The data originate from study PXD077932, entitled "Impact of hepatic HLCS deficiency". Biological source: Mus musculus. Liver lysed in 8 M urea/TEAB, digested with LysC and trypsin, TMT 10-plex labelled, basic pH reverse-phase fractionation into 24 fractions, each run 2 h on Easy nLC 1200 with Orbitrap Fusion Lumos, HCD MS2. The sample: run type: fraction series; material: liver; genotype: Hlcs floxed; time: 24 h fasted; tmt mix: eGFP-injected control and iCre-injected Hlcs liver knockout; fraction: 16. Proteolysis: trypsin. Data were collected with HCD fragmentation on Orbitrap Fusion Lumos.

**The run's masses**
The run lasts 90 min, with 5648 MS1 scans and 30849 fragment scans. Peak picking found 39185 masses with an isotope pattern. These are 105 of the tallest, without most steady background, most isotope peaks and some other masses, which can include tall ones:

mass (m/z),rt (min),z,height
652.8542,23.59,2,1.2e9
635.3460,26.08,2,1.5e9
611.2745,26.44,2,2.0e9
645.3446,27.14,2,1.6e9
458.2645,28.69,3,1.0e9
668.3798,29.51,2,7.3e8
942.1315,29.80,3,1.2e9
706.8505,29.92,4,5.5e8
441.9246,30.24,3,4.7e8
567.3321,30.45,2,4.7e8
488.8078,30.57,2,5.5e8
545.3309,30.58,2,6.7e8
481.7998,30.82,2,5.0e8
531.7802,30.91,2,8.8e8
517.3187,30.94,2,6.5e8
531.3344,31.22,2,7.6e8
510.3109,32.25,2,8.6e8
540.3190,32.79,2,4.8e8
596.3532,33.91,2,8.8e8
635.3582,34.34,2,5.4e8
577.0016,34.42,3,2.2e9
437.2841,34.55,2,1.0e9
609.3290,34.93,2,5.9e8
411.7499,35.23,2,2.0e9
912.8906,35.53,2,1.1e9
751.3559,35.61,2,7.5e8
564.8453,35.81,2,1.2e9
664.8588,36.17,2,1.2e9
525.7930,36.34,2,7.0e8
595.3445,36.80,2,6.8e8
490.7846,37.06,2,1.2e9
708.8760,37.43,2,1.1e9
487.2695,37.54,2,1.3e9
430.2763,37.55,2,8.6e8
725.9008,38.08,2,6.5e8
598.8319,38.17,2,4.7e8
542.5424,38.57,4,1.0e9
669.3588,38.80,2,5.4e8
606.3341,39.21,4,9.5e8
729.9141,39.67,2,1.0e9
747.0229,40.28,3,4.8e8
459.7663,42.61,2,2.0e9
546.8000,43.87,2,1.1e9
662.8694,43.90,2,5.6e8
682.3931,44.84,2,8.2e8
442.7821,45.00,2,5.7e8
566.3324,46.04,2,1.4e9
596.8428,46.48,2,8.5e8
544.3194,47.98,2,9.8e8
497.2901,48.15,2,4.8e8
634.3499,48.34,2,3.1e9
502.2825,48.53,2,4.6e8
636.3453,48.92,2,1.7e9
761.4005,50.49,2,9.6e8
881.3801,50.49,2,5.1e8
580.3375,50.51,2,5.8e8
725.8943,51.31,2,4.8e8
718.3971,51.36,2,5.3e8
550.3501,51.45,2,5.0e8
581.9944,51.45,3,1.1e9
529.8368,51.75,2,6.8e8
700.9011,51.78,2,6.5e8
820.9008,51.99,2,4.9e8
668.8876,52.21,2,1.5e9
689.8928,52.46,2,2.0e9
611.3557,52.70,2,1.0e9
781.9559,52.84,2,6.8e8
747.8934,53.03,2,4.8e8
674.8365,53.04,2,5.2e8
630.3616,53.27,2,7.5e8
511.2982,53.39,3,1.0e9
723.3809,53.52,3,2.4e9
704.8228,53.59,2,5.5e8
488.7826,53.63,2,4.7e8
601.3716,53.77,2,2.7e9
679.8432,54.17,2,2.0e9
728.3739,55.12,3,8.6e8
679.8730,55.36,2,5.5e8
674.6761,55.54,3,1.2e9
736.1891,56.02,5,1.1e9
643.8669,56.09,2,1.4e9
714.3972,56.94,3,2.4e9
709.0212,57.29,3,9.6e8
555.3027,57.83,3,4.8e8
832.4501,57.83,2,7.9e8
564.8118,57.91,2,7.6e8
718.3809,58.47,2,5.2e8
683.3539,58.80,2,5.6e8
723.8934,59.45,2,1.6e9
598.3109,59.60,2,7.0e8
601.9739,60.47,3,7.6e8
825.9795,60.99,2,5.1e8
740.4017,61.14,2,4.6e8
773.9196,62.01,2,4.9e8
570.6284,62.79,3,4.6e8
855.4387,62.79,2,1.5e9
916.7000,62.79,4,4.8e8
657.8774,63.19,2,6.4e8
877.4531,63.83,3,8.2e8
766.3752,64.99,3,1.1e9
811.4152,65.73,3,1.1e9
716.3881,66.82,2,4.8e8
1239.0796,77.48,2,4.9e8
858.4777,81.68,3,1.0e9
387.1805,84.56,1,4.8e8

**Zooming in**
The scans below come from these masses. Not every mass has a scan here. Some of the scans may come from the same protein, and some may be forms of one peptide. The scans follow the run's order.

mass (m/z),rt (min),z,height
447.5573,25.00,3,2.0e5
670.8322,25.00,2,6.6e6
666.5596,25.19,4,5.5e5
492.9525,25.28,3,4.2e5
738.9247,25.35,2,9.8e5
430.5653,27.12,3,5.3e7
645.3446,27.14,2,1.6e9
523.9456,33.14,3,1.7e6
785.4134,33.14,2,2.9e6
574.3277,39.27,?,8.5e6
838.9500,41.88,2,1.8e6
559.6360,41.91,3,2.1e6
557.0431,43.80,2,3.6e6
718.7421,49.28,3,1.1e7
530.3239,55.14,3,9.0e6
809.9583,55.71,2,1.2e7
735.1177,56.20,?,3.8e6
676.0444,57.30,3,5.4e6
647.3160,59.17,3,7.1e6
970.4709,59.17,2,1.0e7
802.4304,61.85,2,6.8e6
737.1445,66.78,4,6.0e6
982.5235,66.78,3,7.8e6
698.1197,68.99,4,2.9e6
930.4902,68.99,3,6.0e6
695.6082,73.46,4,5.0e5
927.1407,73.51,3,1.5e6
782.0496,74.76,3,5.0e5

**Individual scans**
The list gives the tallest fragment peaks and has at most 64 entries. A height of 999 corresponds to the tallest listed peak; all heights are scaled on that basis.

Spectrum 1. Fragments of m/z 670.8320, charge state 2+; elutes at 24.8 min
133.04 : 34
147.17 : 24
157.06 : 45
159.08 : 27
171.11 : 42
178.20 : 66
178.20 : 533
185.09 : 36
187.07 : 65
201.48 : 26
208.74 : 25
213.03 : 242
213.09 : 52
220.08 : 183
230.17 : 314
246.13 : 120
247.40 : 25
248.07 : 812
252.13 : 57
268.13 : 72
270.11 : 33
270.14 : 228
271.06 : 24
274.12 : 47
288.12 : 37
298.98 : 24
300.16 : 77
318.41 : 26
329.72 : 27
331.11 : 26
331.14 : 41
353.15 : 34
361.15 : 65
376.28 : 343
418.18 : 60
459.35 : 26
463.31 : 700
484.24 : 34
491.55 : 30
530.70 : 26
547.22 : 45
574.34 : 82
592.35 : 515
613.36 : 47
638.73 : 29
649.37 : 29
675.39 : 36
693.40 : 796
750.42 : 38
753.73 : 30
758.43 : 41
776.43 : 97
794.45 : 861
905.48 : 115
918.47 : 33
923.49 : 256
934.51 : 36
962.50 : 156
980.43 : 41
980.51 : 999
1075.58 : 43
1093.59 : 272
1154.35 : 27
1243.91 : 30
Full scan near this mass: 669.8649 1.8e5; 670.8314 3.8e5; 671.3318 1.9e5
Candidates:
- SC(cam)LGETTESK(tmt): high
Assigned peaks:
ion	m/z
imm C(cam)	133.04
internal GE-CO	159.08
internal LG	171.11
internal GE	187.07
a2	220.08
intact tag	230.17
internal C(cam)L-CO	246.13
b2	248.07
internal GET-H2O	270.11
internal C(cam)L	274.12
internal GET	288.12
internal LGE	300.16
internal C(cam)LG	331.14
b3	361.15
y1	376.28
b4	418.18
y2	463.31
b5	547.22
y3-H2O	574.34
y3	592.35
y4-H2O	675.39
y4	693.40
y5-H2O	776.43
y5	794.45
y6-H2O	905.48
y6	923.49
y7-H2O	962.50
y7	980.51
y8-H2O	1075.58
y8	1093.59

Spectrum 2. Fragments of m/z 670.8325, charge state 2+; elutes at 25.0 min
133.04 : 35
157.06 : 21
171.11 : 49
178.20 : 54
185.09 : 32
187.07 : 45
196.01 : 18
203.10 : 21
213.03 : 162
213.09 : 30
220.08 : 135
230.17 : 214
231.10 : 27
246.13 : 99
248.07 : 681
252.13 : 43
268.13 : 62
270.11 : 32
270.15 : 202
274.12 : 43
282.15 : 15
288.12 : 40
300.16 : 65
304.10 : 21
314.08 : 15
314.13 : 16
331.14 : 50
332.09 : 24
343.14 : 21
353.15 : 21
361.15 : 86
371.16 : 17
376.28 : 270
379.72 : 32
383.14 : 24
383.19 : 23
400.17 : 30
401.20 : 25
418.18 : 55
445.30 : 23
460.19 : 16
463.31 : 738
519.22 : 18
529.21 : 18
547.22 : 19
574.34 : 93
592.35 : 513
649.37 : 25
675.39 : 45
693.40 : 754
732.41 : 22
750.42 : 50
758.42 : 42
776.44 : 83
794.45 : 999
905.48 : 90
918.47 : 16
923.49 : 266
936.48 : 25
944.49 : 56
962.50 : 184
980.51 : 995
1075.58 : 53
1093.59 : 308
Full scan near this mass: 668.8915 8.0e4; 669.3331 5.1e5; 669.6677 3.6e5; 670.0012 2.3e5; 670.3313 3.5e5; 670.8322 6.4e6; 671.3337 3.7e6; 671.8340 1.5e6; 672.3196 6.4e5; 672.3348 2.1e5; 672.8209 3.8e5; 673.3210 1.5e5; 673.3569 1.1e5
The same precursor as scan 1 and at about the same time. Recurring here: scan 1's y1, y2, y3, y4, y5, y6, y7 and y8.
Candidates:
- SC(cam)LGETTESK(tmt): high
Assigned peaks:
ion	m/z
imm C(cam)	133.04
internal LG	171.11
internal TT-H2O	185.09
internal GE	187.07
internal TT	203.10
internal ET-H2O	213.09
a2	220.08
intact tag	230.17
internal ET	231.10
internal C(cam)L-CO	246.13
b2	248.07
internal GET-H2O	270.11
internal C(cam)L	274.12
internal LGE-H2O	282.15
internal GET	288.12
internal LGE	300.16
internal C(cam)LG	331.14
b3-H2O	343.14
b3	361.15
y1	376.28
b4-H2O	400.17
internal LGET	401.20
b4	418.18
y2-H2O	445.30
internal C(cam)LGE	460.19
y2	463.31
a5	519.22
b5-H2O	529.21
b5	547.22
y3-H2O	574.34
y3	592.35
y4-H2O	675.39
y4	693.40
y5-H2O	776.44
y5	794.45
y6-H2O	905.48
y6	923.49
y7-H2O	962.50
y7	980.51
y8-H2O	1075.58
y8	1093.59

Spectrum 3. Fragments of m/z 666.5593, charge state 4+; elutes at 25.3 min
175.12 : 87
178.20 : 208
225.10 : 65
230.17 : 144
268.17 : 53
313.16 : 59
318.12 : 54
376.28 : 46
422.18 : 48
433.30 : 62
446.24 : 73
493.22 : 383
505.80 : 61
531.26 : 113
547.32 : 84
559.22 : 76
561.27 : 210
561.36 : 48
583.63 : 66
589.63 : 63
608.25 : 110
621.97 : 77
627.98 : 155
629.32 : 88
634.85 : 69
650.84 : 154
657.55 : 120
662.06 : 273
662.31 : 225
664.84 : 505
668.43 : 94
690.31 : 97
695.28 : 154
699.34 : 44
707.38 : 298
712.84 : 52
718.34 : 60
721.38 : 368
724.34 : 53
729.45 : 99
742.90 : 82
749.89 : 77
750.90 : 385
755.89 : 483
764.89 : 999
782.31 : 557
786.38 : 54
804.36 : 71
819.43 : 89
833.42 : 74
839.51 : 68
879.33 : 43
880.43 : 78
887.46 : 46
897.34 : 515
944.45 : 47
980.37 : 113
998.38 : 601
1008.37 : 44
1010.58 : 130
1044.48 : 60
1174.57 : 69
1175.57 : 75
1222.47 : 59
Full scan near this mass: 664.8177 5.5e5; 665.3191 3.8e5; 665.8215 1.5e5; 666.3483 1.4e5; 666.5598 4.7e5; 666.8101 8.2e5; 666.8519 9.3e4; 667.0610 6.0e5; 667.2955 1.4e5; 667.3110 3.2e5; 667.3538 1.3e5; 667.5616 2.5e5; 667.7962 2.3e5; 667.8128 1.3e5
Candidates:
- (tmt)-SEDENTRPVAISHTDSSDASC(cam)R: high
Assigned peaks:
ion	m/z
y1	175.12
internal SH	225.10
intact tag	230.17
internal PVA	268.17
y2-NH3	318.12
y3	422.18
b2	446.24
y4	493.22
b7^2	531.26
y10-H2O^2	559.22
b3	561.27
b14^3	589.63
y5	608.25
b15^3	627.98
b9^2	629.32
precursor-H2O^4	662.06
precursor-NH3^4	662.31
b10^2	664.84
b4	690.31
y6	695.28
b11^2	721.38
b18^3	724.34
b12-H2O^2	755.89
b12^2	764.89
y7	782.31
b5	804.36
b13^2	833.42
y8-H2O	879.33
y8	897.34
y9-H2O	980.37
y9	998.38
b7-NH3	1044.48
y11	1222.47

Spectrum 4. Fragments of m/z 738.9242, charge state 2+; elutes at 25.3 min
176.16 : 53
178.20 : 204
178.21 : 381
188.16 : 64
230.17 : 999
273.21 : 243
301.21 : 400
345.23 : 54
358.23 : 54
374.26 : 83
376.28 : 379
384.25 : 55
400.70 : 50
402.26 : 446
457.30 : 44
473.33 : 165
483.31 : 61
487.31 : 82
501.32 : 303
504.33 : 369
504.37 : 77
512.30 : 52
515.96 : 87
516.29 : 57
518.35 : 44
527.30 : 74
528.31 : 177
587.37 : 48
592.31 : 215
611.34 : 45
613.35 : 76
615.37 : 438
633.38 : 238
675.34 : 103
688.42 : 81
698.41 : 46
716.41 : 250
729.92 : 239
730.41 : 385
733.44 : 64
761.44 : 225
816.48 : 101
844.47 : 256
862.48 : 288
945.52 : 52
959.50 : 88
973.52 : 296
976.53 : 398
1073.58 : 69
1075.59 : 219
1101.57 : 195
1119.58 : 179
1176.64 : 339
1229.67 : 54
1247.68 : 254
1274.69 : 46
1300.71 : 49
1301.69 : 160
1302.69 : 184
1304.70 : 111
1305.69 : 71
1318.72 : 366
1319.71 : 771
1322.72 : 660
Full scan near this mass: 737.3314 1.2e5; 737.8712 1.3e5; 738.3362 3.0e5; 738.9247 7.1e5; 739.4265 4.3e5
Candidates:
- (tmt)-ATVNTQEQK(tmt): high
Assigned peaks:
ion	m/z
intact tag	230.17
a1	273.21
b1	301.21
a2	374.26
y1	376.28
b2-H2O	384.25
b2	402.26
a3	473.33
b3-H2O	483.31
y2-NH3	487.31
b3	501.32
y2	504.33
a4	587.37
b4	615.37
y3	633.38
a5	688.42
b5-H2O	698.41
b5	716.41
precursor-H2O^2	729.92
precursor-NH3^2	730.41
y4	761.44
a6	816.48
b6	844.47
y5	862.48
a7	945.52
y6-NH3	959.50
b7	973.52
y6	976.53
a8	1073.58
y7	1075.59
b8	1101.57
y8	1176.64

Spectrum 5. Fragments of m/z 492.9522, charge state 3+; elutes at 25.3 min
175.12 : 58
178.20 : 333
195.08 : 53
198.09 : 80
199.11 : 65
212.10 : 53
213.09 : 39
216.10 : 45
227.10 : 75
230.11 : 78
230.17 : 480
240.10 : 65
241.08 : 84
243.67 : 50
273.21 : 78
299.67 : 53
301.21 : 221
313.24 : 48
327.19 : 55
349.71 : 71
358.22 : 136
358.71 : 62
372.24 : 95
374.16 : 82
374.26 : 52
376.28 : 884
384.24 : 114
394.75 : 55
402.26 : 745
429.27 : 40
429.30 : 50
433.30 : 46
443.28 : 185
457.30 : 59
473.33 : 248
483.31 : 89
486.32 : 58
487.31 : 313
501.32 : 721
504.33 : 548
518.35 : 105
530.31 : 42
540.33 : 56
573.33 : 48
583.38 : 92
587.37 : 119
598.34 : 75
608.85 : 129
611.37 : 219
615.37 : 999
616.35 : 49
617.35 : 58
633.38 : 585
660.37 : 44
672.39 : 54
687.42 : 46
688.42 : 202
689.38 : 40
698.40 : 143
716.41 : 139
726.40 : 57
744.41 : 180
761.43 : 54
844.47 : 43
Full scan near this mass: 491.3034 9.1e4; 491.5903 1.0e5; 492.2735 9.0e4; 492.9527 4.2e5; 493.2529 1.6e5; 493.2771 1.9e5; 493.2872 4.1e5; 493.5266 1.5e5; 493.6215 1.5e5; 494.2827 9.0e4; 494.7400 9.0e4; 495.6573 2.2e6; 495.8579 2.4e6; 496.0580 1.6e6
The same neutral mass as scan 4, at another charge and at about the same time. The peaks in common include scan 4's b3, b4, b5, b6, y1, y2, y3 and y4.
Candidates:
- (tmt)-ATVNTQEQK(tmt): high
Assigned peaks:
ion	m/z
internal NT-H2O	198.09
internal TQ-H2O	212.10
internal NT	216.10
internal TQ	230.11
intact tag	230.17
a1	273.21
b1	301.21
a2	374.26
y1	376.28
b2-H2O	384.24
b2	402.26
a3	473.33
b3-H2O	483.31
y2-H2O	486.32
y2-NH3	487.31
b3	501.32
y2	504.33
a4	587.37
b4-NH3	598.34
b4	615.37
y3-NH3	616.35
y3	633.38
a5	688.42
b5-H2O	698.40
b5	716.41
y4-NH3	744.41
y4	761.43
b6	844.47

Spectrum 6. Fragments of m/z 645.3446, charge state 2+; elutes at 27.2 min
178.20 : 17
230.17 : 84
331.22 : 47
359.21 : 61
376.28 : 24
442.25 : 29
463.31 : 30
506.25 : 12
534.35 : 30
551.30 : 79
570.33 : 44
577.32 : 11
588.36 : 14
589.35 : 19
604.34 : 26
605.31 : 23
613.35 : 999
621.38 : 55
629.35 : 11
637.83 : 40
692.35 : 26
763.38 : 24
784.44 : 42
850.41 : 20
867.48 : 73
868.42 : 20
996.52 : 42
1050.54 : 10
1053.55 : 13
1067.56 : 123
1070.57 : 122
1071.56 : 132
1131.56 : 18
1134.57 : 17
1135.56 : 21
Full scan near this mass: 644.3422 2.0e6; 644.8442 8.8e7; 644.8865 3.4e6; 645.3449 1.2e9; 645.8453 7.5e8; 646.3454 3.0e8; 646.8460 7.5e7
Candidates:
- (tmt)-EM(ox)YSASK(tmt): fairly high
Assigned peaks:
ion	m/z
intact tag	230.17
a1	331.22
b1	359.21
y1	376.28
b2-CH4SO	442.25
y2	463.31
b2	506.25
y3	534.35
b3-CH4SO	605.31
precursor-CH4SO^2	613.35
y4	621.38
b4-CH4SO	692.35
b5-CH4SO	763.38
y5	784.44
b6-CH4SO	850.41
y6-CH4SO	867.48

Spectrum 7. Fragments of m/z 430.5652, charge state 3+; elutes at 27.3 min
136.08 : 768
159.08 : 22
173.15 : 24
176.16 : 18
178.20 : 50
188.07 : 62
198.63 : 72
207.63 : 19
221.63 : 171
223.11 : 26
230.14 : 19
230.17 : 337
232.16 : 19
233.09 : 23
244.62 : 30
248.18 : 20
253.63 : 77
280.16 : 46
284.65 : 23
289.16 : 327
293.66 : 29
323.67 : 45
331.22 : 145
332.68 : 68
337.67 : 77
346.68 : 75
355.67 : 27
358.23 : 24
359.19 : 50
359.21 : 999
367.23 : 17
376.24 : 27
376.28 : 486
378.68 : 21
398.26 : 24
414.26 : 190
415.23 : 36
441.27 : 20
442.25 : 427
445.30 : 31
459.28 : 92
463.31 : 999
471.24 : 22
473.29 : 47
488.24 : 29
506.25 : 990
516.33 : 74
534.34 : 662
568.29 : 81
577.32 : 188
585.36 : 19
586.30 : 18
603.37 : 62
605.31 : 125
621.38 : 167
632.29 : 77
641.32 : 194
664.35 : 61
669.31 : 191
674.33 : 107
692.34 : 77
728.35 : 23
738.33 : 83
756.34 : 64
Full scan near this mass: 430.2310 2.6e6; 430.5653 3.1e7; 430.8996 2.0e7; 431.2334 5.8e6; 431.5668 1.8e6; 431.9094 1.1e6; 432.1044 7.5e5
Same neutral mass as scan 6, at another charge and at about the same time. Shared peaks include scan 6's b1, b2, y1, y2, y3 and y4.
Candidates:
- (tmt)-EM(ox)YSASK(tmt): fairly high
Assigned peaks:
ion	m/z
imm Y	136.08
internal SA	159.08
intact tag	230.17
y2^2	232.16
a1	331.22
b1	359.21
y1	376.28
b2-CH4SO	442.25
y2-H2O	445.30
y2	463.31
b2-H2O	488.24
b2	506.25
y3-H2O	516.33
y3	534.34
y4-H2O	603.37
b3-CH4SO	605.31
y4	621.38
a3	641.32
b3	669.31
b4-CH4SO	692.34
a4	728.35
b4-H2O	738.33
b4	756.34

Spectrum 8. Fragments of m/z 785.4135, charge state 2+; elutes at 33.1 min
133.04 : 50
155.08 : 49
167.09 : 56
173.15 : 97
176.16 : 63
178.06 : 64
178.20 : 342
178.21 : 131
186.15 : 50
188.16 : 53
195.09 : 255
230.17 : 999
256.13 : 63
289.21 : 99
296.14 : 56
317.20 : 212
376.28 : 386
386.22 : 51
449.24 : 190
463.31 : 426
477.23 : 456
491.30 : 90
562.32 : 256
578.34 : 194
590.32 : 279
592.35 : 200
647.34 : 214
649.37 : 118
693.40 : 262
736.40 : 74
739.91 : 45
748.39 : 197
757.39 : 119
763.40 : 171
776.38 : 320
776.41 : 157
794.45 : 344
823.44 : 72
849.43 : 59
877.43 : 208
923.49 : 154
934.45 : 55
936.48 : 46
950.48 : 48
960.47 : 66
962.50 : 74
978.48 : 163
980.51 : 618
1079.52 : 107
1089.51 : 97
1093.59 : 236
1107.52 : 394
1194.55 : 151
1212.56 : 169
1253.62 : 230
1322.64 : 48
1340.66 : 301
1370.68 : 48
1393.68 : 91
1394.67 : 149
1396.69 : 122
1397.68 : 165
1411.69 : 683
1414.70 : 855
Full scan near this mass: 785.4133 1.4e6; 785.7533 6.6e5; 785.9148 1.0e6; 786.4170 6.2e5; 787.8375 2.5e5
Relative to scan 2, this peptide measures about 229.16 Da heavier. Recurring here: scan 2's y1, y2, y3, y4, y5, y6, y7 and y8. Shifted by that mass: scan 2's b2 to 477.23, b3 to 590.32, b4 to 647.34, b5 to 776.38.
Candidates:
- (tmt)-SC(cam)LGETTESK(tmt): high
Assigned peaks:
ion	m/z
imm C(cam)	133.04
intact tag	230.17
a1	289.21
b1	317.20
y1	376.28
a2	449.24
y2	463.31
b2	477.23
a3	562.32
b3	590.32
y3	592.35
b4	647.34
y4	693.40
a5	748.39
b5	776.38
precursor-H2O^2	776.41
y5	794.45
a6	849.43
b6	877.43
y6	923.49
a7	950.48
b7-H2O	960.47
y7-H2O	962.50
b7	978.48
y7	980.51
a8	1079.52
b8-H2O	1089.51
y8	1093.59
b8	1107.52
b9	1194.55
y9	1253.62

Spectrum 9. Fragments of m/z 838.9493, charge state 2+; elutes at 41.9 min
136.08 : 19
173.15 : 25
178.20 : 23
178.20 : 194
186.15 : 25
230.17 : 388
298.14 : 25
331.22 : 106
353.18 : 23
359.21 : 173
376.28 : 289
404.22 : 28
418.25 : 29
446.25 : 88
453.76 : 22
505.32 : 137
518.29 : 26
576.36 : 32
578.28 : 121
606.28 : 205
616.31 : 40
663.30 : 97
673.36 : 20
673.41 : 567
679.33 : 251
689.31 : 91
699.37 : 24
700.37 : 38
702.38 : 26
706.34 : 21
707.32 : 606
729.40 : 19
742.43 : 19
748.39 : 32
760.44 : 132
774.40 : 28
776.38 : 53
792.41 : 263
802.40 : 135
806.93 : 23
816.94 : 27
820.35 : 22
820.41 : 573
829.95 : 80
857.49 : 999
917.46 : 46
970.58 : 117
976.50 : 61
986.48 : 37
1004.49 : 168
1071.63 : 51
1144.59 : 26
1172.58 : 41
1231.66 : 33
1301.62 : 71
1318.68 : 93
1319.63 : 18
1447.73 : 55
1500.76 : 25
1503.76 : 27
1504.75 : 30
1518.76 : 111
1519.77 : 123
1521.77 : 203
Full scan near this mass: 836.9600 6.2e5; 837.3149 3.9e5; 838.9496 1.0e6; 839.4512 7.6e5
Candidates:
- (tmt)-ESC(cam)TLPSPAEK(tmt): high
Assigned peaks:
ion	m/z
intact tag	230.17
internal PAE	298.14
a1	331.22
internal PSPA	353.18
b1	359.21
y1	376.28
a2	418.25
b2	446.25
y2	505.32
y3	576.36
a3	578.28
b3	606.28
y4	673.41
a4	679.33
b4-H2O	689.31
b4	707.32
y5-H2O	742.43
y5	760.44
a5	792.41
b5-H2O	802.40
b5	820.41
precursor-H2O^2	829.95
y6	857.49
b6	917.46
y7	970.58
a7	976.50
b7-H2O	986.48
b7	1004.49
y8	1071.63
a9	1144.59
b9	1172.58
y9	1231.66
b10	1301.62
y10	1318.68

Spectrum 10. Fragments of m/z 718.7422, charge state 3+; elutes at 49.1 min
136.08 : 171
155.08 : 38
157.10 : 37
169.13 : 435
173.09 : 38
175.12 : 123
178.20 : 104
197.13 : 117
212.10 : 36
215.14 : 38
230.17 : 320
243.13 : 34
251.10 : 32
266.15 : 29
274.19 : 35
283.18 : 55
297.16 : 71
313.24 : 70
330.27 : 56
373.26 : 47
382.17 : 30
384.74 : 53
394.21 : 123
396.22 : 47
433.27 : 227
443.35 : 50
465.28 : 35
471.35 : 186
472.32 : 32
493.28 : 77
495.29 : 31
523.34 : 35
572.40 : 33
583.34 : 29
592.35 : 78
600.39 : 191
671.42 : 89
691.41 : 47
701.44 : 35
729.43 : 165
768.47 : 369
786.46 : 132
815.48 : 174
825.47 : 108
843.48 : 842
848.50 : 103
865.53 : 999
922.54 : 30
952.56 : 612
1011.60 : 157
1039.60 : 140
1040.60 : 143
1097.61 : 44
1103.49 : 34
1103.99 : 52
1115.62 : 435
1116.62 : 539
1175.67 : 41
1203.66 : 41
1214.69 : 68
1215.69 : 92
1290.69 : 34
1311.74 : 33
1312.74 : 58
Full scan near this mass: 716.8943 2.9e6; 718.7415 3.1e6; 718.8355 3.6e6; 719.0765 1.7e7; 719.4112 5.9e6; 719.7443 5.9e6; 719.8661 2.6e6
Candidates:
- K(tmt)LEEGGPVYSPPAQVVVR: high
Assigned peaks:
ion	m/z
imm Y	136.08
internal GP	155.08
internal PV-CO	169.13
y1	175.12
internal PV	197.13
internal GGP	212.10
internal LE-CO	215.14
intact tag	230.17
internal LE	243.13
internal YS	251.10
internal PPA	266.15
y2	274.19
internal PAQ	297.16
a1	330.27
y3	373.26
y7^2	384.74
internal PPAQ	394.21
internal PAQV	396.22
y8^2	433.27
a2	443.35
b2	471.35
y4	472.32
internal PPAQV	493.28
internal PAQVV	495.29
a3	572.40
internal PPAQVV	592.35
b3	600.39
y6	671.42
a4	701.44
b4	729.43
y7	768.47
b5	786.46
a6	815.48
b6-H2O	825.47
b6	843.48
y8-NH3	848.50
y8	865.53
y9	952.56
a8	1011.60
b8	1039.60
b8 13C	1040.60
y10-H2O	1097.61
y10	1115.62
y10 13C	1116.62
y11	1214.69
y11 13C	1215.69
y12	1311.74

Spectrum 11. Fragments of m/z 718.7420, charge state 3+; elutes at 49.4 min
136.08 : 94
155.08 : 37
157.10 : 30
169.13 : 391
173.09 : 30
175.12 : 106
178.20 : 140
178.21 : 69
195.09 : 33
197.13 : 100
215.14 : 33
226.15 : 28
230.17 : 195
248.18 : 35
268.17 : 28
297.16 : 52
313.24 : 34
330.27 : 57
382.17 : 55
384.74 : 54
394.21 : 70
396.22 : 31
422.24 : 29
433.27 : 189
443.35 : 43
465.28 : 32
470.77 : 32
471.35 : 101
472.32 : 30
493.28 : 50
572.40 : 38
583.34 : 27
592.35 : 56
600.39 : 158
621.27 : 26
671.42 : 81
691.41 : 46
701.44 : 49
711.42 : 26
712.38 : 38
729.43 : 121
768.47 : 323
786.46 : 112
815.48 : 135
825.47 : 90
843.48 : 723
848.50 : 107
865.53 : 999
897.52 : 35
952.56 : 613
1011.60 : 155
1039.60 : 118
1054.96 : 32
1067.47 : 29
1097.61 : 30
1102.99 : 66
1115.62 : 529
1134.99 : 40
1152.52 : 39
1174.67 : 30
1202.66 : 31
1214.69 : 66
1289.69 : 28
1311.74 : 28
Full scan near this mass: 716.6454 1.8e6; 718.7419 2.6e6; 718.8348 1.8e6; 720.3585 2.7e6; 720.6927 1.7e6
The same precursor as scan 10 and at about the same time. The peaks in common include that scan's y7, y7^2, y8, y8^2, y9, y10, y11 and y12.
Candidates:
- K(tmt)LEEGGPVYSPPAQVVVR: high
Assigned peaks:
ion	m/z
imm Y	136.08
internal GP	155.08
internal PV-CO	169.13
y1	175.12
internal PV	197.13
intact tag	230.17
internal PAQ	297.16
a1	330.27
y7^2	384.74
internal PPAQ	394.21
internal PAQV	396.22
b6^2	422.24
y8^2	433.27
a2	443.35
b7^2	470.77
b2	471.35
y4	472.32
internal PPAQV	493.28
a3	572.40
internal PPAQVV	592.35
b3	600.39
y6	671.42
a4	701.44
b4-H2O	711.42
b4	729.43
y7	768.47
b5	786.46
a6	815.48
b6-H2O	825.47
b6	843.48
y8-NH3	848.50
y8	865.53
y9	952.56
a8	1011.60
b8	1039.60
y10-H2O	1097.61
y10	1115.62
a9	1174.67
b9	1202.66
y11	1214.69
b10	1289.69
y12	1311.74

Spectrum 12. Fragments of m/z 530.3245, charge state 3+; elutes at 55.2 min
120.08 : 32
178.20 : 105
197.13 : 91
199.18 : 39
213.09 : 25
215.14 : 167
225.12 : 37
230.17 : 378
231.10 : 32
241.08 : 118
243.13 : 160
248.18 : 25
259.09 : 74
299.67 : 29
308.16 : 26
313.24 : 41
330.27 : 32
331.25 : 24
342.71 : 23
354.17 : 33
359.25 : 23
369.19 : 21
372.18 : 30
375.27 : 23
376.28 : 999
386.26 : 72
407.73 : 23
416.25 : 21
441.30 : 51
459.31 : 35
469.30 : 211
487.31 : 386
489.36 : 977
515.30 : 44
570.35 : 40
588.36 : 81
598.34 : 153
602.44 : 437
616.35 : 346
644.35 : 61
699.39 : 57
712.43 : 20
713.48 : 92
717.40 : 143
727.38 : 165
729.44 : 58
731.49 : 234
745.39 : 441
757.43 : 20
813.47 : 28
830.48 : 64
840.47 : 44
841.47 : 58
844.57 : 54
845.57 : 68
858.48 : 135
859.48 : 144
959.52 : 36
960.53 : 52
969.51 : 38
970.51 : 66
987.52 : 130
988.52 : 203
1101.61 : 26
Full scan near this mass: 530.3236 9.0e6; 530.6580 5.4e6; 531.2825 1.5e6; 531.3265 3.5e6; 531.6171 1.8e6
Candidates:
- EK(tmt)EELELLK(tmt): high
Assigned peaks:
ion	m/z
internal EL-CO	215.14
internal EL-H2O	225.12
intact tag	230.17
internal EE-CO	231.10
internal EE-H2O	241.08
internal EL	243.13
internal EE	259.09
b3-H2O^2	299.67
internal EEL-H2O	354.17
y1-NH3	359.25
internal EEL	372.18
y1	376.28
a2	459.31
b2-H2O	469.30
b2	487.31
y2	489.36
a3	588.36
b3-H2O	598.34
y3	602.44
b3	616.35
y4-H2O	713.48
a4	717.40
b4-H2O	727.38
internal K(tmt)EEL	729.44
y4	731.49
b4	745.39
a5	830.48
b5-H2O	840.47
y5	844.57
b5	858.48
b5 13C	859.48
a6	959.52
b6-H2O	969.51
b6	987.52

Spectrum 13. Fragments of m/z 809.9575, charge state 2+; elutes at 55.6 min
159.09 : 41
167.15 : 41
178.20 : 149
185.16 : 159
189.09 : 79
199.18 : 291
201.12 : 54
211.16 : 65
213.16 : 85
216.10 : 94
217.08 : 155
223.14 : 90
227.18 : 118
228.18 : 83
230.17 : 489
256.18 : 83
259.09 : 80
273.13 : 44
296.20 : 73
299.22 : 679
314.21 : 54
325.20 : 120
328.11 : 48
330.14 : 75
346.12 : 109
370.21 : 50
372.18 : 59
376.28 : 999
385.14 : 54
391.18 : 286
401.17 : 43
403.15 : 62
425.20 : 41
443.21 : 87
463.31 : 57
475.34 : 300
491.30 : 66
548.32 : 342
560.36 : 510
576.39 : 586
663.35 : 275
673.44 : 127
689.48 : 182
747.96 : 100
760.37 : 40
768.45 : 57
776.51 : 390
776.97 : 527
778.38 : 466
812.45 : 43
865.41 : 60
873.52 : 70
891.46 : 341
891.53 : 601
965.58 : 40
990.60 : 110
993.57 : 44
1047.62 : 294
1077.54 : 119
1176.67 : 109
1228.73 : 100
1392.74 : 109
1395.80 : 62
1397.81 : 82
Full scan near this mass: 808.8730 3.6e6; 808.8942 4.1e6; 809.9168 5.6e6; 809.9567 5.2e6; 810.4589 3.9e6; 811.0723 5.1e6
Candidates:
- LISEEGVDSLTVK(tmt): high
Assigned peaks:
ion	m/z
a2	199.18
b2	227.18
intact tag	230.17
b3-H2O	296.20
b3	314.21
internal SEE-H2O	328.11
internal SEE	346.12
y1	376.28
internal EGVD	401.17
internal SEEG	403.15
y2	475.34
y3	576.39
y4	689.48
y5	776.51
y6-H2O	873.52
y6	891.53
y7	990.60
y8	1047.62
y9	1176.67
y11	1392.74

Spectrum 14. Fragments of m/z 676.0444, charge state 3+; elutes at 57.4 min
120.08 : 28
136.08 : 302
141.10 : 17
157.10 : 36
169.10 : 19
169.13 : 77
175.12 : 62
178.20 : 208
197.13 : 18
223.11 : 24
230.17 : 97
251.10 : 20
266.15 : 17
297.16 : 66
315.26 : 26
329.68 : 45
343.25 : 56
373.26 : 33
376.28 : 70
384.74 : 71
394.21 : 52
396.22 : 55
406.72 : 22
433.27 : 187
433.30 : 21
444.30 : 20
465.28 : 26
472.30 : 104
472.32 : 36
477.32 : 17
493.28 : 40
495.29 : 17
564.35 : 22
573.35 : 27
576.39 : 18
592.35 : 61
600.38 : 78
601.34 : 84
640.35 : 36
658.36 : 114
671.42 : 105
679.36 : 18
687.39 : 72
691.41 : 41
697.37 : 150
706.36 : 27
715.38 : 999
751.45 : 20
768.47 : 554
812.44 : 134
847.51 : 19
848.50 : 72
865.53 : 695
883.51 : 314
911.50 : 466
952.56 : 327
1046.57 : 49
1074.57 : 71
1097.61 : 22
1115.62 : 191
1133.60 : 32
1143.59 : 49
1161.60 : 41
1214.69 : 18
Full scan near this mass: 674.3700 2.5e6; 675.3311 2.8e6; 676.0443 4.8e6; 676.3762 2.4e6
Against scan 11, this peptide measures about 128.09 Da lighter. The peaks in common include scan 11's y6, y7, y7^2, y8, y8^2, y9, y10 and y11. Shifted by that mass: scan 11's b2 to 343.25 (b1 here), b3 to 472.30 (b2 here), b4 to 601.34 (b3 here), b5 to 658.36 (b4 here), b6 to 715.38 (b5 here).
Candidates:
- (tmt)-LEEGGPVYSPPAQVVVR: high
Assigned peaks:
ion	m/z
imm Y	136.08
internal PA-CO	141.10
internal PA	169.10
internal PV-CO	169.13
y1	175.12
internal PV	197.13
internal YS-CO	223.11
intact tag	230.17
internal YS	251.10
internal PPA	266.15
internal PAQ	297.16
a1	315.26
b1	343.25
y3	373.26
y7^2	384.74
internal PPAQ	394.21
internal PAQV	396.22
y8^2	433.27
a2	444.30
b2	472.30
y4	472.32
internal PPAQV	493.28
internal PAQVV	495.29
a3	573.35
internal PPAQVV	592.35
y5	600.38
b3	601.34
b4-H2O	640.35
b4	658.36
y6	671.42
a5	687.39
b5-H2O	697.37
b5	715.38
y7-NH3	751.45
y7	768.47
b6	812.44
y8-NH3	848.50
y8	865.53
a7	883.51
b7	911.50
y9	952.56
a8	1046.57
b8	1074.57
y10-H2O	1097.61
y10	1115.62
a9	1133.60
b9-H2O	1143.59
b9	1161.60
y11	1214.69

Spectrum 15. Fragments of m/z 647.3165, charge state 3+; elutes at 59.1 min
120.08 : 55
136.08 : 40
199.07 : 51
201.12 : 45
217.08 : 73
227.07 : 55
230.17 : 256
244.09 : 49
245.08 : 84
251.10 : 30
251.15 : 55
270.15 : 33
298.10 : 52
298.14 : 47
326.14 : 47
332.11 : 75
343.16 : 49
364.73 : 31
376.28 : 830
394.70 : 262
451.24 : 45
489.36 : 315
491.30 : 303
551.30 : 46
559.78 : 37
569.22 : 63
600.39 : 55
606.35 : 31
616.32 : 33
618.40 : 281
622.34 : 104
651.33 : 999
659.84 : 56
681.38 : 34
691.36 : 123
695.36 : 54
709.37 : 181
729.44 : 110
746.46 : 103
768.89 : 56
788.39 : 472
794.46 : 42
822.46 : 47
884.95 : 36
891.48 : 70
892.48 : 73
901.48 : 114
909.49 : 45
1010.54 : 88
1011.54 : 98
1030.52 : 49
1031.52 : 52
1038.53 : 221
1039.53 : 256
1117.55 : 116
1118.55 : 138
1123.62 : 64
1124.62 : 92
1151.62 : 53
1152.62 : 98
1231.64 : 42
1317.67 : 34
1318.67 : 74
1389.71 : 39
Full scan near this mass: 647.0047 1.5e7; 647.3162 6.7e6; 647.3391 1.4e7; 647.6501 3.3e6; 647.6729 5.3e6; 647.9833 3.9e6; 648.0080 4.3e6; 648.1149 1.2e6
Candidates:
- EDVQDYSEDLQEIK(tmt): fairly high
Assigned peaks:
ion	m/z
imm Y	136.08
a2	217.08
b2-H2O	227.07
intact tag	230.17
b2	245.08
b3-H2O	326.14
internal SED	332.11
internal DVQ	343.16
y4-H2O^2	364.73
y1	376.28
y2	489.36
b5-H2O	569.22
y3-H2O	600.39
y3	618.40
y4-NH3	729.44
y4	746.46

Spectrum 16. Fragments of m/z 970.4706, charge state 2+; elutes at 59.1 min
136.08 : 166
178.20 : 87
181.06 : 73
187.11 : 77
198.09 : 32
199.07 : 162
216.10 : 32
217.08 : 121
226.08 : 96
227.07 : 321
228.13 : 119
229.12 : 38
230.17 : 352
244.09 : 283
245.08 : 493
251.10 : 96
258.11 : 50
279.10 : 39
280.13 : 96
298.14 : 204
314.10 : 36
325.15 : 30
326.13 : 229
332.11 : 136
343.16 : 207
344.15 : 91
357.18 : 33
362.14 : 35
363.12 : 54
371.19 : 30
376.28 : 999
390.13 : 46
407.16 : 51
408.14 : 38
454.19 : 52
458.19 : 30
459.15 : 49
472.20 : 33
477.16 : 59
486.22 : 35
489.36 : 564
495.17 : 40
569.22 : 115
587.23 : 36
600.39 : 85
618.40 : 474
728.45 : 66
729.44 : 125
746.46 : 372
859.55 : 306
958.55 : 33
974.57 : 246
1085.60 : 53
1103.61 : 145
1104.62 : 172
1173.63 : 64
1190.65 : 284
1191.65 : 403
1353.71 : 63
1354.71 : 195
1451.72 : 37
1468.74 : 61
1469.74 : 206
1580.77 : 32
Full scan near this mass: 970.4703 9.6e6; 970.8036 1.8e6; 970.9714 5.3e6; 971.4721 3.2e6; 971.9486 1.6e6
The same neutral mass as scan 15, at another charge and at about the same time. Shared peaks include scan 15's b2, y1, y2, y3 and y4.
Candidates:
- EDVQDYSEDLQEIK(tmt): high
Assigned peaks:
ion	m/z
imm Y	136.08
internal QD-CO	216.10
a2	217.08
b2-H2O	227.07
internal VQ	228.13
internal DL	229.12
intact tag	230.17
internal QD	244.09
b2	245.08
internal YS	251.10
internal QE	258.11
internal DY	279.10
internal SED-H2O	314.10
b3-H2O	326.13
internal SED	332.11
internal DVQ	343.16
b3	344.15
internal DLQ	357.18
internal LQE	371.19
y1	376.28
internal QDY	407.16
b4-H2O	454.19
internal DVQD	458.19
b4	472.20
internal EDLQ	486.22
y2	489.36
internal DYSE	495.17
b5-H2O	569.22
b5	587.23
y3-H2O	600.39
y3	618.40
y4-H2O	728.45
y4-NH3	729.44
y4	746.46
y5	859.55
y6	974.57
y7-H2O	1085.60
y7	1103.61
y7 13C	1104.62
y8	1190.65
y8 13C	1191.65
y9	1353.71
y10	1468.74

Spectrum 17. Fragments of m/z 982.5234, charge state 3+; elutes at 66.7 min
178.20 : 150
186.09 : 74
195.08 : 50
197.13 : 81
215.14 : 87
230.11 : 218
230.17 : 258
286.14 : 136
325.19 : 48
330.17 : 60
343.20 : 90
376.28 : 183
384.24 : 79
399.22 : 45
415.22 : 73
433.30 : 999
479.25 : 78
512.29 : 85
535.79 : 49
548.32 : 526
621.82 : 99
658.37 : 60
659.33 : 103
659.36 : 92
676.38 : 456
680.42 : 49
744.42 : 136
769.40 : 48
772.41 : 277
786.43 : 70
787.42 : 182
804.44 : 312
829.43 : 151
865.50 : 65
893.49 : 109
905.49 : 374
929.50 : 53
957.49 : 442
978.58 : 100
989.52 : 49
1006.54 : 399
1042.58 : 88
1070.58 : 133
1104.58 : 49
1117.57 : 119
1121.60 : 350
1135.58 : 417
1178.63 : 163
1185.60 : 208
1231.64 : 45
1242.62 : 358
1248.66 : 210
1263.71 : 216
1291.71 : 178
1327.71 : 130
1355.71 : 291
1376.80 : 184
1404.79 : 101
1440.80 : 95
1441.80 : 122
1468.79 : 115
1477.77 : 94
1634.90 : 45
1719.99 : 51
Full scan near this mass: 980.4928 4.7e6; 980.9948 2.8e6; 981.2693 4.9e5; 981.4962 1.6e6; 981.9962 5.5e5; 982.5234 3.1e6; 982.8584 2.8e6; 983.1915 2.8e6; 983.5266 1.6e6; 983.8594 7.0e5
Candidates:
- RVQQM(ox)IGQIDGLITQLETTQQDGK(tmt): high
Assigned peaks:
ion	m/z
internal GQ	186.09
internal IT-H2O	197.13
internal IT	215.14
internal TQ	230.11
intact tag	230.17
internal IDG	286.14
internal ITQ-H2O	325.19
b5^2	330.17
internal ITQ	343.20
y1	376.28
b3	384.24
internal IDGL	399.22
b7^2	415.22
y2	433.30
b8^2	479.25
b4	512.29
b9^2	535.79
y3	548.32
b11^2	621.82
y4-H2O	658.37
b5	659.33
y4-NH3	659.36
y4	676.38
a6	744.42
b6	772.41
y5-H2O	786.43
y5-NH3	787.42
y5	804.44
b7	829.43
b8-CH4SO	893.49
y6	905.49
y15-H2O^2	929.50
b8	957.49
y7-NH3	989.52
y7	1006.54
a9	1042.58
b9	1070.58
y8-H2O	1117.57
b10-CH4SO	1121.60
y8	1135.58
b11-CH4SO	1178.63
b10	1185.60
y9-NH3	1231.64
b11	1242.62
y9	1248.66
b12-CH4SO	1291.71
a12	1327.71
b12	1355.71
b13-CH4SO	1404.79
a13	1440.80
a13 13C	1441.80
b13	1468.79
y11	1477.77

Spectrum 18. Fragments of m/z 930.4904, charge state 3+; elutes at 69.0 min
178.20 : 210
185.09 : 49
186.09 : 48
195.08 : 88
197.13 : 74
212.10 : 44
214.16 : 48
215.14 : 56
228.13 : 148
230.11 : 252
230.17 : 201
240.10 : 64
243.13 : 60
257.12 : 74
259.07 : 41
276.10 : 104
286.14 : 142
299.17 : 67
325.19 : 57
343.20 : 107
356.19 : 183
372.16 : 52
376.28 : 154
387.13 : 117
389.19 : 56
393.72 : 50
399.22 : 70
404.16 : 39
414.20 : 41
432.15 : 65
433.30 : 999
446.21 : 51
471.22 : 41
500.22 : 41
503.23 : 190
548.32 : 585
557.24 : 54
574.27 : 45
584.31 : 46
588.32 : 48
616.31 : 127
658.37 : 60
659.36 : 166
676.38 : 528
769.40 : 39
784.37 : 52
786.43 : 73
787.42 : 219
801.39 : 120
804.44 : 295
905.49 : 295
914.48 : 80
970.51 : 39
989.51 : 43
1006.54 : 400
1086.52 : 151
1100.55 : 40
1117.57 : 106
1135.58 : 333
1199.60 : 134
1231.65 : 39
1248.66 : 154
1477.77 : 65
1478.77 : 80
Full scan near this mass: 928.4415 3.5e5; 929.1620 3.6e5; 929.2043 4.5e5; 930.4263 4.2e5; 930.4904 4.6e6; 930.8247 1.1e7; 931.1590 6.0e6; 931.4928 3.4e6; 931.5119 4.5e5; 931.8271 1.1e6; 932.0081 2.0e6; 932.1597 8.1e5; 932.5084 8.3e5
Compared with scan 17, the neutral mass is about 156.10 Da lighter. Shared peaks include that scan's y3, y4, y5, y6, y7, y8, y9 and y11. Moved by the same mass: scan 17's b3 to 228.13 (b2 here), b4 to 356.19 (b3 here), b5 to 503.23 (b4 here), b6 to 616.31 (b5 here), b8 to 801.39 (b7 here).
Candidates:
- VQQM(ox)IGQIDGLITQLETTQQDGK(tmt): high
Assigned peaks:
ion	m/z
internal GQ	186.09
internal IT-H2O	197.13
internal TQ-H2O	212.10
internal IT	215.14
b2	228.13
internal TQ	230.11
intact tag	230.17
internal LE	243.13
internal QQ	257.12
internal QM(ox)	276.10
internal IDG	286.14
internal IGQ	299.17
internal ITQ-H2O	325.19
internal ITQ	343.20
b3	356.19
y1	376.28
internal QM(ox)I	389.19
y5-H2O^2	393.72
internal IDGL	399.22
internal QQM(ox)	404.16
internal GQID	414.20
y2	433.30
internal QM(ox)IG	446.21
b4	503.23
y3	548.32
a5	588.32
b5	616.31
y4-H2O	658.37
y4-NH3	659.36
y4	676.38
b7-NH3	784.37
y5-H2O	786.43
y5-NH3	787.42
b7	801.39
y5	804.44
y6	905.49
b8	914.48
y7-NH3	989.51
y7	1006.54
b10	1086.52
y8-H2O	1117.57
y8	1135.58
b11	1199.60
y9	1248.66
y11	1477.77
y11 13C	1478.77

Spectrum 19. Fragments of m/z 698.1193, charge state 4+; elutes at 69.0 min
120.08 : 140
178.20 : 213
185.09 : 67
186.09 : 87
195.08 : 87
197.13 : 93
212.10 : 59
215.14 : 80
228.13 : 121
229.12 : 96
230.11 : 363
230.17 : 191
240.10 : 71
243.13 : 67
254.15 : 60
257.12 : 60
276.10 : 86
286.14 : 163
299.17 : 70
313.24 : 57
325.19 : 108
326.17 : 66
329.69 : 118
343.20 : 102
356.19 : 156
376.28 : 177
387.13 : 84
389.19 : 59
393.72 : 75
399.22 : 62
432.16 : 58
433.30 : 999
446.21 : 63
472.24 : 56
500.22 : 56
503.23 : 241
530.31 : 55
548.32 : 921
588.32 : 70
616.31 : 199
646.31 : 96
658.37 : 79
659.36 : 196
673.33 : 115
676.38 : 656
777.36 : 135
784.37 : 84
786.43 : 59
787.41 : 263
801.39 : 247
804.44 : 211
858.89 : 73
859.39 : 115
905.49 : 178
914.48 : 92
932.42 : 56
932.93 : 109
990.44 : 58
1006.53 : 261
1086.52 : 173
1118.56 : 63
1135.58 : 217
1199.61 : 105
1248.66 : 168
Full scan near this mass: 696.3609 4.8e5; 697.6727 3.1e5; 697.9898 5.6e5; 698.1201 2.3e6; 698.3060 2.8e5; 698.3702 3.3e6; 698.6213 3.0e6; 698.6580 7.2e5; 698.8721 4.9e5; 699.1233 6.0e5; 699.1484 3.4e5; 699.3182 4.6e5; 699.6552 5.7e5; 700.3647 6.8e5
Same neutral mass as scan 18, in a different charge state and at about the same time. Recurring here: that scan's y2, y3, y4, y5, y6, y7, y8 and y9.
Candidates:
- VQQM(ox)IGQIDGLITQLETTQQDGK(tmt): high
Assigned peaks:
ion	m/z
internal GQ	186.09
internal IT-H2O	197.13
internal TQ-H2O	212.10
internal IT	215.14
b2	228.13
internal ID	229.12
internal TQ	230.11
intact tag	230.17
internal LE	243.13
internal QQ	257.12
internal QM(ox)	276.10
internal IDG	286.14
internal IGQ	299.17
internal ITQ-H2O	325.19
y4-H2O^2	329.69
internal ITQ	343.20
b3	356.19
y1	376.28
internal QM(ox)I	389.19
y5-H2O^2	393.72
internal IDGL	399.22
y2	433.30
internal QM(ox)IG	446.21
internal TQLE	472.24
b4	503.23
y3-H2O	530.31
y3	548.32
a5	588.32
b5	616.31
y4-H2O	658.37
y4-NH3	659.36
b6	673.33
y4	676.38
b7-NH3	784.37
y5-H2O	786.43
y5-NH3	787.41
b7	801.39
y5	804.44
y6	905.49
b8	914.48
y7	1006.53
b10	1086.52
y8-NH3	1118.56
y8	1135.58
b11	1199.61
y9	1248.66

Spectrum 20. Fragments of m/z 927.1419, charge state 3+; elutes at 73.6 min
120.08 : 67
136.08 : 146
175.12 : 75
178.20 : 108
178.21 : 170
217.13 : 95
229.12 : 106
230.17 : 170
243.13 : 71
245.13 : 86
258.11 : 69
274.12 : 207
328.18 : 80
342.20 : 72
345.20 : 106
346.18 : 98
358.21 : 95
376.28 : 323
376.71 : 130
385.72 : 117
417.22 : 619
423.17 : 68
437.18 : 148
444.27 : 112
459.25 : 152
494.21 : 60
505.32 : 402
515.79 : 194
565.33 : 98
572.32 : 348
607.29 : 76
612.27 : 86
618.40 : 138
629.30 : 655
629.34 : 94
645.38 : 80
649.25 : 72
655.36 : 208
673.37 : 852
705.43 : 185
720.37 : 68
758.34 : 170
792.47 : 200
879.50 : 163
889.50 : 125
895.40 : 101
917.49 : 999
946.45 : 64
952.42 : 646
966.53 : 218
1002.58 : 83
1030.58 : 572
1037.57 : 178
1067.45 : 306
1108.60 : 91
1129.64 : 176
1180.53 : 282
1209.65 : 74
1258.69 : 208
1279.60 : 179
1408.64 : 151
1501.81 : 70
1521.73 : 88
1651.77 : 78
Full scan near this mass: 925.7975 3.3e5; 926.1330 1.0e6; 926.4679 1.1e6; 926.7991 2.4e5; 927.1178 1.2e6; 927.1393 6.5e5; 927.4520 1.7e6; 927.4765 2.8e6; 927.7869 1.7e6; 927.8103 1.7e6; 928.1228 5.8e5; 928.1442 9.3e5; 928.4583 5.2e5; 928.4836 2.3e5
Candidates:
- (tmt)-DVQTPFLVELEVLDGHEPDGGQR: high
Assigned peaks:
ion	m/z
imm F	120.08
y1	175.12
internal PF-CO	217.13
internal VE	229.12
intact tag	230.17
internal EL	243.13
internal PF	245.13
internal VLD	328.18
internal LVE	342.20
b1	345.20
internal TPF	346.18
internal PFL	358.21
y4	417.22
b2	444.27
b3	572.32
y6-NH3	612.27
y6	629.30
a4	645.38
b4-H2O	655.36
b4	673.37
y7	758.34
a6	889.50
y8	895.40
b6	917.49
y9	952.42
a7	1002.58
b7	1030.58
y10	1067.45
b8	1129.64
y11	1180.53
b9	1258.69
y12	1279.60
y13	1408.64
y14	1521.73

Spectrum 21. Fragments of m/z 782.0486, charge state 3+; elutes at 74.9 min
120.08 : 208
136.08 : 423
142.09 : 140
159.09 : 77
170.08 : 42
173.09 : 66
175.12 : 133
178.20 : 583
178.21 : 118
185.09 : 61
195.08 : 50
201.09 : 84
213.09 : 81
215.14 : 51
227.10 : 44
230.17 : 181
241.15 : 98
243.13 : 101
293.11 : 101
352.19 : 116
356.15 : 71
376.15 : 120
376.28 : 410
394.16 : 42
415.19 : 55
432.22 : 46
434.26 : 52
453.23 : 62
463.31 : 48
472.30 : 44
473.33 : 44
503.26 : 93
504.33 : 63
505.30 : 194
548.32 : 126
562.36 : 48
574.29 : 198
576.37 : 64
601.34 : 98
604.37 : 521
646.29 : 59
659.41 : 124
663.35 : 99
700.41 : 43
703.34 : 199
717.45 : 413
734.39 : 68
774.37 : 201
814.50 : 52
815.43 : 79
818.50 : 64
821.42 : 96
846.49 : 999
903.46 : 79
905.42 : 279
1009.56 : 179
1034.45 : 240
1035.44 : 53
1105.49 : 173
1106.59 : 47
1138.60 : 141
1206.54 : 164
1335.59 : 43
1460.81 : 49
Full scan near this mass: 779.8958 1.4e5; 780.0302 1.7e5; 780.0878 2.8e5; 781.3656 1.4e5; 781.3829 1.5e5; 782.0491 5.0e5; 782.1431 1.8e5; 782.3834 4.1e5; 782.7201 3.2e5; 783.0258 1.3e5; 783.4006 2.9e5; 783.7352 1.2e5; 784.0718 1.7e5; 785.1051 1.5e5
Candidates:
- (tmt)-GFAVLEYETAEMAEAAQER: high
Assigned peaks:
ion	m/z
imm F	120.08
imm Y	136.08
internal TA	173.09
y1	175.12
internal AE	201.09
internal LE-CO	215.14
intact tag	230.17
internal LE	243.13
internal EY	293.11
internal YET-H2O	376.15
internal YET	394.16
y3-NH3	415.19
y3	432.22
b2	434.26
y4	503.26
b3	505.30
y5	574.29
a4	576.37
b4	604.37
y6	703.34
b5	717.45
y7	774.37
a6	818.50
b6	846.49
y8	905.42
b7	1009.56
y9	1034.45
y10	1105.49
b8	1138.60
y11	1206.54
y12	1335.59

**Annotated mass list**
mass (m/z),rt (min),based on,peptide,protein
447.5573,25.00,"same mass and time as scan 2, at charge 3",SC(cam)LGETTESK(tmt),C7
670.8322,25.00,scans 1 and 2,SC(cam)LGETTESK(tmt),C7
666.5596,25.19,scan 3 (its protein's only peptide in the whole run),(tmt)-SEDENTRPVAISHTDSSDASC(cam)R,Nfx1 (rests on one peptide)
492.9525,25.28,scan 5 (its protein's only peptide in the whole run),(tmt)-ATVNTQEQK(tmt),Map2k3 (rests on one peptide)
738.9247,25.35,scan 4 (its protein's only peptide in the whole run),(tmt)-ATVNTQEQK(tmt),Map2k3 (rests on one peptide)
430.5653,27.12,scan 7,(tmt)-EM(ox)YSASK(tmt),Ahcy
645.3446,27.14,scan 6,(tmt)-EM(ox)YSASK(tmt),Ahcy
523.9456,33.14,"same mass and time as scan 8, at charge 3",(tmt)-SC(cam)LGETTESK(tmt),C7
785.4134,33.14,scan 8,(tmt)-SC(cam)LGETTESK(tmt),C7
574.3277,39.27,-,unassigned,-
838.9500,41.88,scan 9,(tmt)-ESC(cam)TLPSPAEK(tmt),C7
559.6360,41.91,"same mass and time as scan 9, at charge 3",(tmt)-ESC(cam)TLPSPAEK(tmt),C7
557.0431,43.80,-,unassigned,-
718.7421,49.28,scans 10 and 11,K(tmt)LEEGGPVYSPPAQVVVR,Letm1
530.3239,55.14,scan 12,EK(tmt)EELELLK(tmt),Letm1
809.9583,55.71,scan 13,LISEEGVDSLTVK(tmt),Letm1
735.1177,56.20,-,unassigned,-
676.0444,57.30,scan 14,(tmt)-LEEGGPVYSPPAQVVVR,Letm1
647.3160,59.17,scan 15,EDVQDYSEDLQEIK(tmt),Letm1
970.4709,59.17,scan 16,EDVQDYSEDLQEIK(tmt),Letm1
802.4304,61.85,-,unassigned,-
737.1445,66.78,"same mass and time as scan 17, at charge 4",RVQQM(ox)IGQIDGLITQLETTQQDGK(tmt),Letm1
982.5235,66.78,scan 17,RVQQM(ox)IGQIDGLITQLETTQQDGK(tmt),Letm1
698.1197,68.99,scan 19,VQQM(ox)IGQIDGLITQLETTQQDGK(tmt),Letm1
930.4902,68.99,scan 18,VQQM(ox)IGQIDGLITQLETTQQDGK(tmt),Letm1
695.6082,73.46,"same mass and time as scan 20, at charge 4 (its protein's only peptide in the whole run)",(tmt)-DVQTPFLVELEVLDGHEPDGGQR,Acot2 (rests on one peptide)
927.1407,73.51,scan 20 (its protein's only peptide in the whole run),(tmt)-DVQTPFLVELEVLDGHEPDGGQR,Acot2 (rests on one peptide)
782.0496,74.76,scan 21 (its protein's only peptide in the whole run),(tmt)-GFAVLEYETAEMAEAAQER,Raver1 (rests on one peptide)

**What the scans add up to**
- Scans 1, 2, 8 and 9: 2 peptides of Complement component C7 (C7, D3YXF5). These scans cover residues 534-543 and 762-772 of its 845 residues.
- Scans 10, 11, 12, 13, 14, 15, 16, 17, 18 and 19: 7 peptides of Mitochondrial proton/calcium exchanger protein (Letm1, Q9Z2I0). These scans cover residues 132-149, 360-372, 564-586 and 610-633 of its 738 residues.